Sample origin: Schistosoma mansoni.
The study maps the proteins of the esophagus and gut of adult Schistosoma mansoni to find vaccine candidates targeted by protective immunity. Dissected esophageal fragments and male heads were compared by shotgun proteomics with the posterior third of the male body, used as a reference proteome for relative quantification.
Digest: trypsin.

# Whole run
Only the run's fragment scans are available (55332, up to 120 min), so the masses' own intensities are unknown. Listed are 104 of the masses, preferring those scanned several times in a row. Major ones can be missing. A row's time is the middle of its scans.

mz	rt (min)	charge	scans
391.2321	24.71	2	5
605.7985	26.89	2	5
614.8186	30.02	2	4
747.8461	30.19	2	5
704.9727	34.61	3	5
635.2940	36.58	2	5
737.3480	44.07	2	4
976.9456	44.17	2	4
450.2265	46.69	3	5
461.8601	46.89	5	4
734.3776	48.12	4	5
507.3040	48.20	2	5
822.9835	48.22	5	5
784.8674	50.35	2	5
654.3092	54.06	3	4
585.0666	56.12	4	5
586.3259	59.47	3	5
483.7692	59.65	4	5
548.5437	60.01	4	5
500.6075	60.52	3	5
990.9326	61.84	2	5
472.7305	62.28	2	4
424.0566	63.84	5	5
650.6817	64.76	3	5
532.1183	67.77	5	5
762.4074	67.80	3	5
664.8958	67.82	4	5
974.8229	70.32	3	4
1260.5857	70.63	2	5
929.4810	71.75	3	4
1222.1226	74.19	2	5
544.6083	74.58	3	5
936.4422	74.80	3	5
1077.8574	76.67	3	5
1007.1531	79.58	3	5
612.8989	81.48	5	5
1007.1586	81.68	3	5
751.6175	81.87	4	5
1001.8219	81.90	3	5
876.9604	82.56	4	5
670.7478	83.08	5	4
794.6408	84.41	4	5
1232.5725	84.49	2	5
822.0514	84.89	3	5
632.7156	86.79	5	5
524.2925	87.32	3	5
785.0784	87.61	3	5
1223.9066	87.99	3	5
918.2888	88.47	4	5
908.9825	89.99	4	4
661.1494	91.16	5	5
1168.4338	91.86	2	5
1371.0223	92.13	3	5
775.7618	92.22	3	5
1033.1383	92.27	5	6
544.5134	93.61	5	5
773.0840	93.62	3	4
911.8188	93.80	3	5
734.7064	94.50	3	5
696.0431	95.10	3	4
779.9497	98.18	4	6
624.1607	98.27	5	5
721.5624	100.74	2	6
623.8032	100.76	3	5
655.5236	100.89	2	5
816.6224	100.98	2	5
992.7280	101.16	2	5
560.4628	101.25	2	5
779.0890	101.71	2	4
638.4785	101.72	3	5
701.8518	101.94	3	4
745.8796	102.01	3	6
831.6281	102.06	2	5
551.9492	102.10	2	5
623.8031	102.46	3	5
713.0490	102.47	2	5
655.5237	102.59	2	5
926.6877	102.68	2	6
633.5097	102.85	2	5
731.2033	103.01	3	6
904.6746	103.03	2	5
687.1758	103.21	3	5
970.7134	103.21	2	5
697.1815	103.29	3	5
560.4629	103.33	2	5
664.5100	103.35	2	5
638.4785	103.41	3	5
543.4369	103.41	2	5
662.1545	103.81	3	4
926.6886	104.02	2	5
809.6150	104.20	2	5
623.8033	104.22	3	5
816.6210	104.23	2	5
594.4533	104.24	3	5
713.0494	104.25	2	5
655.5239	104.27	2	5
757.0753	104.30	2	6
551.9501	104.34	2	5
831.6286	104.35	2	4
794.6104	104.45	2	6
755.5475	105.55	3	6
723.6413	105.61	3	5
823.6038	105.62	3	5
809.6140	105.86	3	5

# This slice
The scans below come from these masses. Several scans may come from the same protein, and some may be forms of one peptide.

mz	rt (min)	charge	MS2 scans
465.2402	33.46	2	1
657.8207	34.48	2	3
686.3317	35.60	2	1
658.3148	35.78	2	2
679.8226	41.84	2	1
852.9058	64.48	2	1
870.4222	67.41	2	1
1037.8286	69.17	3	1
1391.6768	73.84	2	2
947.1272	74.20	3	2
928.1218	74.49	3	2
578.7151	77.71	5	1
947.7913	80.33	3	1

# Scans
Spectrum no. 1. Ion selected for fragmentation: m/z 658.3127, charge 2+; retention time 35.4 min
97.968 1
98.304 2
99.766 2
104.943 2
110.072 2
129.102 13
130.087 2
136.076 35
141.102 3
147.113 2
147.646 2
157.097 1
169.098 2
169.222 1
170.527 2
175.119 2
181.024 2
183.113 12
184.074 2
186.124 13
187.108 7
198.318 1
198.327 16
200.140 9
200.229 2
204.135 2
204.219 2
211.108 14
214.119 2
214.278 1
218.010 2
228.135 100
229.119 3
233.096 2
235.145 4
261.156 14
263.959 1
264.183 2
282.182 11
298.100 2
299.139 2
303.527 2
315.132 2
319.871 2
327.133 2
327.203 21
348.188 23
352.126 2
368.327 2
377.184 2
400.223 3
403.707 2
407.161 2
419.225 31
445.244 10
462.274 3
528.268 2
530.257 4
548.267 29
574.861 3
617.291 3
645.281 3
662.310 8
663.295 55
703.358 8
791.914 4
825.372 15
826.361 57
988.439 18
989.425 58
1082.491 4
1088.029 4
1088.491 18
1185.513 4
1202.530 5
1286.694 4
Ions assigned: y(1) +K (147.11) | y(2) +G (204.14) | y(3) +G (261.16) | y(4) +S (348.19) | y(5) +A (419.23) | y(6) +E (548.27) | y(7) +N[+0.9840] (663.30) | y(8) +Y (826.36) | y(9) +Y (989.43) | y(10) +V (1088.49) | y(11) +N (1202.53) | b(2) +IN (228.14) | b(3) +V (327.20) | y(1)-H2O (129.10) | y(1)-NH3 (130.09) | y(2)-H2O (186.12) | y(2)-NH3 (187.11) | y(6)-H2O (530.26) | y(7)-H2O (645.28) | y(11)-NH3 (1185.51) | b(2)-NH3 (211.11) | a(2) (200.14) | int(NV) (214.12) | int(YY-CO) (299.14) | int(YY) (327.13) | int(NVY) (377.18) | Imm-Y (136.08)
Candidates, best first: {"INVYYN[+0.9840]EASGGK": "98%"}
From: Tubulin beta chain (A0A3Q0KDZ1)

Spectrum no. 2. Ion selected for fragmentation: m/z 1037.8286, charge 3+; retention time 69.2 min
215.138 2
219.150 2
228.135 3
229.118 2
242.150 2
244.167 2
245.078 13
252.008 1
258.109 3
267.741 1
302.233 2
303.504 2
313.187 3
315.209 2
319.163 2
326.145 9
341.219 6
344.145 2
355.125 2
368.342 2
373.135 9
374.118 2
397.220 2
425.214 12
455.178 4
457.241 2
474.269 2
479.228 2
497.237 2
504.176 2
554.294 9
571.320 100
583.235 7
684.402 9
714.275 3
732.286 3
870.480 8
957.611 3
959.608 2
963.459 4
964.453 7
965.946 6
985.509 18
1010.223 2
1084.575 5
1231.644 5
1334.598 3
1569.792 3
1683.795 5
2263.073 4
Ions assigned: y(4) (474.27) | y(5) +P (571.32) | y(6) +I (684.40) | y(7) +W (870.48) | y(8) +D (985.51) | y(9) +V (1084.58) | y(10) +F (1231.64) | y(14) (1683.80) | b(2) +EV (229.12) | b(3) +D (344.15) | b(6) +EQM (732.29) | y(4)-NH3 (457.24) | y(5)-NH3 (554.29) | b(4)-H2O (455.18) | b(5)-H2O (583.24) | b(6)-H2O (714.28) | int(LN) (228.14) | int(DE) (245.08) | int(EQ) (258.11) | int(PNN) (326.15) | int(DEQ-H2O) (355.13) | int(DEQ) (373.14) | int(WIP) (397.22) | int(PNNV) (425.21) | int(SYFV) (497.24) | int(DEQM) (504.18)
Candidates, best first: {"EVDEQMLNVQNKN[+0.9840]SSYFVDWIPNNVK": "80%", "EVDEQMLNVQN[+0.9840]KNSSYFVDWIPNNVK": "5%"}
From: Tubulin beta chain (A0A3Q0KDZ1)

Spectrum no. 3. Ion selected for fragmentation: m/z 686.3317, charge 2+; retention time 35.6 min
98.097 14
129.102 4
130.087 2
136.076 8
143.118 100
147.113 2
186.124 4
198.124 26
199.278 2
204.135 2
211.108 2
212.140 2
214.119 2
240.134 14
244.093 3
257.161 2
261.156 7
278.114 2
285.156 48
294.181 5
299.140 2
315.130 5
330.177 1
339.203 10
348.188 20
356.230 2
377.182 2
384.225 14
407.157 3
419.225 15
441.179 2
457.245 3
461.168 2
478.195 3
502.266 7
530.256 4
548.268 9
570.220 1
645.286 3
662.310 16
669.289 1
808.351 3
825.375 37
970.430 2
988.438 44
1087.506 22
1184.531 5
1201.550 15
Relative to scan 1, this peptide measures about 56.04 Da heavier. The peaks in common include scan 1's y(1), y(2), y(3), y(4), y(5) and y(6).
Ions assigned: y(1) +K (147.11) | y(2) +G (204.14) | y(3) +G (261.16) | y(4) +S (348.19) | y(5) +A (419.23) | y(6) +E (548.27) | y(7) +N (662.31) | y(8) +Y (825.38) | y(9) +Y (988.44) | y(10) +V (1087.51) | y(11) +N (1201.55) | b(2) +[+57.0215]-IN (285.16) | b(3) +V (384.23) | y(1)-H2O (129.10) | y(1)-NH3 (130.09) | y(2)-H2O (186.12) | y(4)-H2O (330.18) | y(7)-NH3 (645.29) | y(8)-NH3 (808.35) | y(9)-H2O (970.43) | y(11)-NH3 (1184.53) | b(4)-NH3 (530.26) | a(1) (143.12) | a(2) (257.16) | a(3) (356.23) | int(NV) (214.12) | int(NE) (244.09) | int(YN) (278.11) | int(NEA) (315.13) | int(NVY) (377.18) | int(YNE) (407.16) | int(YYN) (441.18) | int(YNEA) (478.20) | int(YYNE) (570.22) | Imm-Y (136.08)
Candidates, best first: {"[+57.0215]-INVYYNEASGGK": "85%"}
From: Tubulin beta chain (A0A3Q0KDZ1)

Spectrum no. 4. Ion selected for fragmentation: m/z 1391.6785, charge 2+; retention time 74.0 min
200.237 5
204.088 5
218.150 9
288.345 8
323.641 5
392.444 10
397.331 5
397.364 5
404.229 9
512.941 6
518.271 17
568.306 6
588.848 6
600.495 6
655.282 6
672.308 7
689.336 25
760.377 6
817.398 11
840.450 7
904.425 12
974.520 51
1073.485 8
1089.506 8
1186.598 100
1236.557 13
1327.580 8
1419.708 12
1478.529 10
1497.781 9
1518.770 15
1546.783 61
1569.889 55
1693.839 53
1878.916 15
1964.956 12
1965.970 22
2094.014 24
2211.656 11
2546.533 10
Ions assigned: y(2) +AK (218.15) | y(3) +W (404.23) | y(4) +N (518.27) | y(6) +GN (689.34) | y(7) +A (760.38) | y(8) +G (817.40) | y(9) +S (904.43) | y(11) +GQ (1089.51) | y(12) +F (1236.56) | y(18) (1964.96) | b(9) (974.52) | b(11) +PD (1186.60) | b(14) +NFV (1546.78) | b(15) +F (1693.84) | b(17) +GQ (1878.92) | b(18) +S (1965.97) | b(20) +GA (2094.01) | y(6)-NH3 (672.31)
Candidates, best first: {"AGPFGQLFRPDNFVFGQSGAGNNWAK": "90%"}
From: Tubulin beta chain (A0A3Q0KDZ1)

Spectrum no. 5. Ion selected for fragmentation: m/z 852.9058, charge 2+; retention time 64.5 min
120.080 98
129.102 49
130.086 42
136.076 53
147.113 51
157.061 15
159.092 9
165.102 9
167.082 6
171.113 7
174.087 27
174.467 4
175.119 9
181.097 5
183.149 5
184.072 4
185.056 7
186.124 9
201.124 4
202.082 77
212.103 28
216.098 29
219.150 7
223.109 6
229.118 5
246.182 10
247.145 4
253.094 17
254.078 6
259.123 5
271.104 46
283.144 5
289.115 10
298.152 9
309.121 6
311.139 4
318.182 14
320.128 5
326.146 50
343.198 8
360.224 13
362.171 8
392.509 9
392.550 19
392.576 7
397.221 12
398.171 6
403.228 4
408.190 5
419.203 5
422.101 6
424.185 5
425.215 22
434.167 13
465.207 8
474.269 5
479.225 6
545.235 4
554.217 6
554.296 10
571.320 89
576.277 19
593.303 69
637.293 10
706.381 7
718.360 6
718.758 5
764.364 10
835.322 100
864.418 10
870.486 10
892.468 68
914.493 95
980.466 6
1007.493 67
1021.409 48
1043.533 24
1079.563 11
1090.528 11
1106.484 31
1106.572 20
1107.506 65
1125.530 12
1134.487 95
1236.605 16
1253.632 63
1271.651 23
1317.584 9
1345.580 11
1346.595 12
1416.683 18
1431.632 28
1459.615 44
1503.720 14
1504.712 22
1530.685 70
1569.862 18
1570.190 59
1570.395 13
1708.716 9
Ions assigned: y(1) +K (147.11) | y(2) +V (246.18) | y(3) +N (360.22) | y(4) +N (474.27) | y(5) +P (571.32) | y(7) +WI (870.49) | y(8) +D[+21.9819] (1007.49) | y(9) +V (1106.57) | y(10) +F (1253.63) | y(11) +Y (1416.68) | y(12) +S (1503.72) | b(2) +NS (202.08) | b(3) +S (289.12) | b(7) (835.32) | b(8) +W (1021.41) | b(9) +I (1134.49) | b(11) +PN (1345.58) | b(12) +N (1459.62) | y(1)-H2O (129.10) | y(1)-NH3 (130.09) | y(3)-NH3 (343.20) | y(5)-NH3 (554.30) | y(10)-NH3 (1236.61) | b(2)-H2O (184.07) | b(2)-NH3 (185.06) | b(3)-H2O (271.10) | b(4)-H2O (434.17) | a(2) (174.09) | a(11) (1317.58) | a(12) (1431.63) | int(PN) (212.10) | int(FV-CO) (219.15) | int(FV) (247.15) | int(YF-CO) (283.14) | int(YF) (311.14) | int(PNN) (326.15) | int(WIP) (397.22) | int(SYF) (398.17) | int(PNNV) (425.22) | Imm-F (120.08) | Imm-Y (136.08) | Imm-W (159.09) | b(11) isotope (1346.60) | y(12) isotope (1504.71)
Candidates, best first: {"NSSYFVDWIPNNVK plus a sodium ion in place of a proton (+21.982 Da), site not determined": "90%"}
From: Tubulin beta chain (A0A3Q0KDZ1)

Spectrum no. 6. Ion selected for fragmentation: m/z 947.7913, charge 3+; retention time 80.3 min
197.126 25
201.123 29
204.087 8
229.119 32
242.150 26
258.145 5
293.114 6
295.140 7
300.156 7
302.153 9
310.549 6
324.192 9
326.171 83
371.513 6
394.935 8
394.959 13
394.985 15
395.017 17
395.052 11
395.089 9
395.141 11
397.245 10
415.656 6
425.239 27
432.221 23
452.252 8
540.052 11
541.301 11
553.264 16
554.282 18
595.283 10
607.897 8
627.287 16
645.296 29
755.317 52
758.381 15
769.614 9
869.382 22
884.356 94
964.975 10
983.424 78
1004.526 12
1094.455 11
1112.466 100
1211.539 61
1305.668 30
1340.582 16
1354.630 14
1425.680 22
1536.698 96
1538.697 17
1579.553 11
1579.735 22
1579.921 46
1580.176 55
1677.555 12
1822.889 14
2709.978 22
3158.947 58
Ions assigned: y(4) (432.22) | y(5) +Y (595.28) | y(6) +C[+57.0215] (755.32) | y(7) +E (884.36) | y(8) +V (983.42) | y(9) +E (1112.47) | y(10) +V (1211.54) | y(11) +E (1340.58) | y(13) +PV (1536.70) | b(3) +MGI (302.15) | b(13) (1305.67) | y(9)-H2O (1094.46) | int(VP) (197.13) | int(VE-CO) (201.12) | int(VE) (229.12) | int(PVE) (326.17) | int(VPVE) (425.24) | int(PVEVE) (554.28)
Candidates, best first: {"MGIPGGTQGFIFVPVEVEVEC[+57.0215]YGAER": "90%"}
From: Eukaryotic translation initiation factor 3 subunit 5 (M67 family) (A0A3Q0KI52)

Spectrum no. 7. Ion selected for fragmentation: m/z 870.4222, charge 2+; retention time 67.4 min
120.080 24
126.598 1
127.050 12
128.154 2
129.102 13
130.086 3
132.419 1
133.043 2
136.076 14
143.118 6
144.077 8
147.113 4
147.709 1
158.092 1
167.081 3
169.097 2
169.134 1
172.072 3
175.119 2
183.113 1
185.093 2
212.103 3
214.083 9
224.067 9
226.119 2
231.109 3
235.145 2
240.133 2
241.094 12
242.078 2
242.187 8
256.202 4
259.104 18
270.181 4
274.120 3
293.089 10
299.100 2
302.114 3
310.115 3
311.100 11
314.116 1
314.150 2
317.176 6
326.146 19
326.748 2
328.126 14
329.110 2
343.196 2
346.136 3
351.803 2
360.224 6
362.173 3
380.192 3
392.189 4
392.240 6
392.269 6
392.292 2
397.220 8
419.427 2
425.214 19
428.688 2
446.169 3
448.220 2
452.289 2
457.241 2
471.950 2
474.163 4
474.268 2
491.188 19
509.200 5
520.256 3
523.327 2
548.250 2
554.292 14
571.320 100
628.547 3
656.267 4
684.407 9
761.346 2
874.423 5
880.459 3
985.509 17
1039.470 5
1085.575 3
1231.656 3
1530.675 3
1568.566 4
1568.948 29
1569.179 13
Against scan 5, the neutral mass is about 35.03 Da heavier. Recurring here: scan 5's y(1), y(3), y(4) and y(5).
Ions assigned: y(1) +K (147.11) | y(3) +NV (360.22) | y(4) +N (474.27) | y(5) +P (571.32) | y(6) +I (684.41) | y(8) +DW (985.51) | y(10) +FV (1231.66) | b(1) +[+57.0215]-N (172.07) | b(2) +S (259.10) | b(3) +S (346.14) | b(4) +Y (509.20) | b(5) +F (656.27) | y(1)-H2O (129.10) | y(1)-NH3 (130.09) | y(3)-NH3 (343.20) | y(4)-NH3 (457.24) | y(5)-NH3 (554.29) | b(2)-H2O (241.09) | b(2)-NH3 (242.08) | b(3)-H2O (328.13) | b(3)-NH3 (329.11) | b(4)-H2O (491.19) | a(1) (144.08) | a(2) (231.11) | int(PN) (212.10) | int(DW-CO) (274.12) | int(DW) (302.11) | int(PNN) (326.15) | int(FVD) (362.17) | int(PNNV) (425.21) | int(FVDW) (548.25) | Imm-F (120.08) | Imm-Y (136.08)
Candidates, best first: {"[+57.0215]-NSSYFVDWIPNNVK": "90%"}
From: Tubulin beta chain (A0A3Q0KDZ1)

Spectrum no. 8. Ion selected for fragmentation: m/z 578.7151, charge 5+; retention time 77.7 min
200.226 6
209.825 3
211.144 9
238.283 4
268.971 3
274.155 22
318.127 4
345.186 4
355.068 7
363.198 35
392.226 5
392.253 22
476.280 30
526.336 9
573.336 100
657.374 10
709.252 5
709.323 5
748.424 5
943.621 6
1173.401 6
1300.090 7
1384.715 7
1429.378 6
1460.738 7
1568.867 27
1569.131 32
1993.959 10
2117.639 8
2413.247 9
Ions assigned: y(3) +TSR (363.20) | y(4) +L (476.28) | y(5) +P (573.34) | b(5) (526.34) | b(6) +M (657.37) | y(3)-H2O (345.19) | int(PL) (211.14) | int(PFPRLH) (748.42)
Candidates, best first: {"KLAVNMVPFPRLHFFM[+15.9949]PGFAPLTSR": "60%"}
From: Tubulin beta chain (A0A3Q0KDZ1), if the peptide is right

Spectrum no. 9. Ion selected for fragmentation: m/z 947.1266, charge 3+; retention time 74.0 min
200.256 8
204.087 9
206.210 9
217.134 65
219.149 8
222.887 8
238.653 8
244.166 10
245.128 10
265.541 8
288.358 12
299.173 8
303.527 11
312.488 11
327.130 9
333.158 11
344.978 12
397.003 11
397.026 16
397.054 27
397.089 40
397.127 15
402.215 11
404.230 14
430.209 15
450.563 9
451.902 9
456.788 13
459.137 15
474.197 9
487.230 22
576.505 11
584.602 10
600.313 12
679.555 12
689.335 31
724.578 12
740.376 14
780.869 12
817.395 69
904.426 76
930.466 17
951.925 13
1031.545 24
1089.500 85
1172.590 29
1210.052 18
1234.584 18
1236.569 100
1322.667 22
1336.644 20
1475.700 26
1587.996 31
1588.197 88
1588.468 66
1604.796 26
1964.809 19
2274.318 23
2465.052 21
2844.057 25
Ions assigned: y(3) +WAK (404.23) | y(6) +GNN (689.34) | y(8) +GA (817.40) | y(9) +S (904.43) | y(11) +GQ (1089.50) | y(12) +F (1236.57) | b(4) (430.21) | b(5) +G (487.23) | b(9) (1031.55) | b(23)-NH3++ (1210.05) | a(4) (402.22) | int(GQL) (299.17) | int(PDN) (327.13) | int(FGQ) (333.16) | int(PDNF) (474.20)
Candidates, best first: {"[+57.0215]-AGPFGQLFRPDNFVFGQSGAGNNWAK": "35%"}
From: Tubulin beta chain (A0A3Q0KDZ1), if the peptide is right

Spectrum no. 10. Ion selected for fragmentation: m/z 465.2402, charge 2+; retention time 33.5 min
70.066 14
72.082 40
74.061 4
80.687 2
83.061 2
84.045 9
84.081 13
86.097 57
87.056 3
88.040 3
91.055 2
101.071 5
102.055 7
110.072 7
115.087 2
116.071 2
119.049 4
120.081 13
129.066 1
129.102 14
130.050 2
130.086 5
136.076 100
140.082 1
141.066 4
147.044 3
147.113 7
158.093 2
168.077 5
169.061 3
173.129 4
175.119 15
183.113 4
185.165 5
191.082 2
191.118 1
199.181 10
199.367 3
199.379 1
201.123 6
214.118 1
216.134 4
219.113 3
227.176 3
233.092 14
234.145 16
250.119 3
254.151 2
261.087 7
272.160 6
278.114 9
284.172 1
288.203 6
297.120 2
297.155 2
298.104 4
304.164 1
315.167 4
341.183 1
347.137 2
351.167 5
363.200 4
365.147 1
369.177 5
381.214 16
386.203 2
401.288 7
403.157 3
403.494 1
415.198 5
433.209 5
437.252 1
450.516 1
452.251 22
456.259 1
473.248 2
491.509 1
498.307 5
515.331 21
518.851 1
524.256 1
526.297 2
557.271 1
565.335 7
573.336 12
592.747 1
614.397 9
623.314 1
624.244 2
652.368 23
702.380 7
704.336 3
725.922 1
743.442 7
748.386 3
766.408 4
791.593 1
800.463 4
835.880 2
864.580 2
Ions assigned: y(1) +K (147.11) | y(2) +S (234.15) | y(3) +F (381.21) | y(4) +A (452.25) | y(5) +I (565.34) | y(6) +S (652.37) | y(7) +N (766.41) | b(2) +YN (278.11) | b(3) +S (365.15) | y(1)-H2O (129.10) | y(1)-NH3 (130.09) | y(2)-H2O (216.13) | y(3)-H2O (363.20) | b(2)-NH3 (261.09) | b(3)-H2O (347.14) | a(2) (250.12) | int(SI-CO) (173.13) | int(SI-H2O) (183.11) | int(AF-CO) (191.12) | int(SI) (201.12) | int(AF) (219.11) | int(SIA-H2O) (254.15) | int(SIA) (272.16) | int(NSI-H2O) (297.16) | int(NSI) (315.17) | int(NSIA) (386.20) | Imm-K-NH3 (84.08) | Imm-L/I (86.10) | Imm-N (87.06) | Imm-F (120.08) | Imm-Y (136.08)
Candidates, best first: {"YNSIAFSK": "99%"}
From: Tetraspanin (A0A3Q0KQJ7)
Probable second peptide in the scan: QGEVNLIR, charge 2, m/z 464.76; its peaks: y(1) (175.12) | y(2) (288.20) | y(3) (401.29) | y(4) (515.33) | y(5) (614.40) | y(6) (743.44) | y(7) (800.46)

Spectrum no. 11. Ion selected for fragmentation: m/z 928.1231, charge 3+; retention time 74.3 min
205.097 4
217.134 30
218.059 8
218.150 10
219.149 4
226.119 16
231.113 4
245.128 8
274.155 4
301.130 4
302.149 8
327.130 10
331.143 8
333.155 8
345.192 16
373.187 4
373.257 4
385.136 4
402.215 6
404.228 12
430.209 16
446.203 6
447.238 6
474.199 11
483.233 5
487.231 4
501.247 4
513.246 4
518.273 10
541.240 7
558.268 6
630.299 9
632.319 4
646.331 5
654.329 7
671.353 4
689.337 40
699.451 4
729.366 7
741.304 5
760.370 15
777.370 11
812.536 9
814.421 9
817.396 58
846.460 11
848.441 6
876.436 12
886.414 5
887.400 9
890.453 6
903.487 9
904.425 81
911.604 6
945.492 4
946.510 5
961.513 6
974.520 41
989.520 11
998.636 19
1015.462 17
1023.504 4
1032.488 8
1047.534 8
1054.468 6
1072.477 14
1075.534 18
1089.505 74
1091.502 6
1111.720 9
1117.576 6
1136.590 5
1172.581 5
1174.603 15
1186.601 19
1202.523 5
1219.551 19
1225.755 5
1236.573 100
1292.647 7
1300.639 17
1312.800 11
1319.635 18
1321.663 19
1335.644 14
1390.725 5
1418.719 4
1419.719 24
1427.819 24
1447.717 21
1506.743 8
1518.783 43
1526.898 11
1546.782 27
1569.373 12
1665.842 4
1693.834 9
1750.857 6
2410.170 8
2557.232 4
The same neutral mass as scan 4, in a different charge state and at about the same time. The peaks in common include that scan's y(3), y(4), y(6), y(7), y(8), y(9), y(11) and y(12).
Ions assigned: y(2) +AK (218.15) | y(3) +W (404.23) | y(4) +N (518.27) | y(5) +N (632.32) | y(6) +G (689.34) | y(7) +A (760.37) | y(8) +G (817.40) | y(9) +S (904.43) | y(10) +Q (1032.49) | y(11) +G (1089.51) | y(12) +F (1236.57) | y(13) +V (1335.64) | y(22) (2410.17) | y(23) +F (2557.23) | b(3) +AGP (226.12) | b(4) +F (373.19) | b(5) +G (430.21) | b(6) +Q (558.27) | b(7) +L (671.35) | b(9) +FR (974.52) | b(11) +PD (1186.60) | b(12) +N (1300.64) | b(13) +F (1447.72) | b(14) +V (1546.78) | b(15) +F (1693.83) | b(16) +G (1750.86) | y(4)-NH3 (501.25) | y(9)-H2O (886.41) | y(9)-NH3 (887.40) | y(10)-NH3 (1015.46) | y(11)-NH3 (1072.48) | y(12)-NH3 (1219.55) | b(6)-NH3 (541.24) | b(7)-NH3 (654.33) | a(4) (345.19) | a(5) (402.22) | a(13) (1419.72) | a(14) (1518.78) | int(FG) (205.10) | int(PF-CO) (217.13) | int(PF) (245.13) | int(NW) (301.13) | int(GPF) (302.15) | int(PDN) (327.13) | int(FGQ) (333.16) | int(PDNF) (474.20) | int(RPDN) (483.23)
Candidates, best first: {"AGPFGQLFRPDNFVFGQSGAGNNWAK": "99%"}
From: Tubulin beta chain (A0A3Q0KDZ1)

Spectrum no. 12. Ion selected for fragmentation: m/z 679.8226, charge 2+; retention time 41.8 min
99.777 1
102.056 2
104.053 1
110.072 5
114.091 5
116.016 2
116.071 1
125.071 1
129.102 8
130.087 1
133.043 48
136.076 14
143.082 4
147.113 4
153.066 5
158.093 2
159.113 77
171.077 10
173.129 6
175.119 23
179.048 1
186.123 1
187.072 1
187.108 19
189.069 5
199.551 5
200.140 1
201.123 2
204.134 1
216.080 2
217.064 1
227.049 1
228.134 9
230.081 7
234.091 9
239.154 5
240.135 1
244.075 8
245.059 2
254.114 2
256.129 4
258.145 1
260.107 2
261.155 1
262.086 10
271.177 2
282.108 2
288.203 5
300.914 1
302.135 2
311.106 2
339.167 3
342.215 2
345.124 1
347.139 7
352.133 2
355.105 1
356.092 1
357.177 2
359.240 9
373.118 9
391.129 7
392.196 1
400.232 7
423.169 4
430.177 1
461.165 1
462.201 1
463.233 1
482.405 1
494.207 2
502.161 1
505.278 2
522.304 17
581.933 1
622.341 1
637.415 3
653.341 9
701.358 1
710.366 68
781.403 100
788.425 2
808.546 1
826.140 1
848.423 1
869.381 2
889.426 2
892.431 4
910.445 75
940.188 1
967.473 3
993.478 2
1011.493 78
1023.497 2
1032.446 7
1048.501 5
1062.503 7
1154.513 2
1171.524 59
Ions assigned: y(1) +R (175.12) | y(2) +I (288.20) | y(3) +A (359.24) | y(4) +Y (522.30) | y(5) +M (653.34) | y(6) +G (710.37) | y(7) +A (781.40) | y(8) +E (910.45) | y(9) +T (1011.49) | y(10) +C[+57.0215] (1171.52) | b(2) +SV (187.11) | b(3) +C[+57.0215] (347.14) | y(1)-NH3 (158.09) | y(2)-NH3 (271.18) | y(3)-NH3 (342.22) | y(4)-NH3 (505.28) | y(8)-H2O (892.43) | y(9)-H2O (993.48) | b(4)-H2O (430.18) | a(2) (159.11) | int(GM) (189.07) | int(C[+57.0215]T-CO) (234.09) | int(C[+57.0215]T-H2O) (244.08) | int(VC[+57.0215]) (260.11) | int(C[+57.0215]T) (262.09) | int(TEA) (302.14) | int(GMY) (352.13) | int(C[+57.0215]TE-H2O) (373.12) | int(C[+57.0215]TE) (391.13) | int(AGMY) (423.17) | Imm-E (102.06) | Imm-M (104.05) | Imm-C(cam) (133.04) | Imm-Y (136.08)
Candidates, best first: {"SVC[+57.0215]TEAGMYAIR with an M+1 precursor": "90%"}
From: 26S proteasome regulatory subunit 7 (G4V969)

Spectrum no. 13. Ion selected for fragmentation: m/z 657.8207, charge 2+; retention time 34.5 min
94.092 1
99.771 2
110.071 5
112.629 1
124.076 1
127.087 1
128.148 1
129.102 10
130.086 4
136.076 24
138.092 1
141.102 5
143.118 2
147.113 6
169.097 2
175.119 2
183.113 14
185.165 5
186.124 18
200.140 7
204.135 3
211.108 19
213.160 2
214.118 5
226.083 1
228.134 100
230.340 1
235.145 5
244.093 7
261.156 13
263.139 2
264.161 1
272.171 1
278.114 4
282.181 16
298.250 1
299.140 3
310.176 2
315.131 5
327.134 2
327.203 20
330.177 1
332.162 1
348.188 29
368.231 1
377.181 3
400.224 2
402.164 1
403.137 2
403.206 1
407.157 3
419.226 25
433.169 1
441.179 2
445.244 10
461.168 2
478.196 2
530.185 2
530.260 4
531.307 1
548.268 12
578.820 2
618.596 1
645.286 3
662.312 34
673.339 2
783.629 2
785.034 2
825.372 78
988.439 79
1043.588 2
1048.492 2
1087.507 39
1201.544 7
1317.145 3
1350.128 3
Against scan 3, the neutral mass is about 57.02 Da lighter. Recurring here: scan 3's y(4), y(5), y(6), y(7), y(8), y(9), y(10) and y(11). Moved by the same mass: that scan's b(2) to 228.13, b(3) to 327.20.
Ions assigned: y(1) +K (147.11) | y(2) +G (204.14) | y(3) +G (261.16) | y(4) +S (348.19) | y(5) +A (419.23) | y(6) +E (548.27) | y(7) +N (662.31) | y(8) +Y (825.37) | y(9) +Y (988.44) | y(10) +V (1087.51) | y(11) +N (1201.54) | b(2) +IN (228.13) | b(3) +V (327.20) | y(1)-H2O (129.10) | y(1)-NH3 (130.09) | y(2)-H2O (186.12) | y(4)-H2O (330.18) | y(6)-H2O (530.26) | y(7)-NH3 (645.29) | b(2)-NH3 (211.11) | b(3)-NH3 (310.18) | a(2) (200.14) | int(NV) (214.12) | int(NE-H2O) (226.08) | int(VY-CO) (235.15) | int(NE) (244.09) | int(VY) (263.14) | int(YN) (278.11) | int(YY-CO) (299.14) | int(NEA) (315.13) | int(YY) (327.13) | int(NVY) (377.18) | int(NEAS) (402.16) | int(YNE) (407.16) | int(YYN) (441.18) | int(YNEA) (478.20) | Imm-Y (136.08)
Candidates, best first: {"INVYYNEASGGK": "99%"}
From: Tubulin beta chain (A0A3Q0KDZ1)

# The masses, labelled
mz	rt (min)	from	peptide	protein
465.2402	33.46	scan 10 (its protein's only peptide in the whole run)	YNSIAFSK	Tetraspanin (A0A3Q0KQJ7) (rests on one peptide)
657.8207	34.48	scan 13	INVYYNEASGGK	Tubulin beta chain (A0A3Q0KDZ1)
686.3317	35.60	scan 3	[+57.0215]-INVYYNEASGGK	Tubulin beta chain (A0A3Q0KDZ1)
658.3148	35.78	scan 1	INVYYN[+0.9840]EASGGK	Tubulin beta chain (A0A3Q0KDZ1)
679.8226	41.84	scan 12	SVC[+57.0215]TEAGMYAIR with an M+1 precursor	26S proteasome regulatory subunit 7 (G4V969)
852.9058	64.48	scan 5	NSSYFVDWIPNNVK with a sodium ion in place of a proton (+21.982 Da) (unlocalised)	Tubulin beta chain (A0A3Q0KDZ1)
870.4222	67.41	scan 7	[+57.0215]-NSSYFVDWIPNNVK	Tubulin beta chain (A0A3Q0KDZ1)
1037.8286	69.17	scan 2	EVDEQMLNVQNKN[+0.9840]SSYFVDWIPNNVK (uncertain)	Tubulin beta chain (A0A3Q0KDZ1)
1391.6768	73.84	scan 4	AGPFGQLFRPDNFVFGQSGAGNNWAK	Tubulin beta chain (A0A3Q0KDZ1)
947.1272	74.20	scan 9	[+57.0215]-AGPFGQLFRPDNFVFGQSGAGNNWAK (only a guess)	Tubulin beta chain (A0A3Q0KDZ1), if the peptide is right
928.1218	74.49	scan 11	AGPFGQLFRPDNFVFGQSGAGNNWAK	Tubulin beta chain (A0A3Q0KDZ1)
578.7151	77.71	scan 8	KLAVNMVPFPRLHFFM[+15.9949]PGFAPLTSR (uncertain)	Tubulin beta chain (A0A3Q0KDZ1), if the peptide is right
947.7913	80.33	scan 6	MGIPGGTQGFIFVPVEVEVEC[+57.0215]YGAER	Eukaryotic translation initiation factor 3 subunit 5 (M67 family) (A0A3Q0KI52)

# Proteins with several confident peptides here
- Scans 1, 2, 3, 4, 5, 7, 11 and 13: 4 peptides of Tubulin beta chain (A0A3Q0KDZ1). These scans cover residues 47-58, 78-103 and 325-350 of its 443 residues. Scans 8 and 9 may belong here too.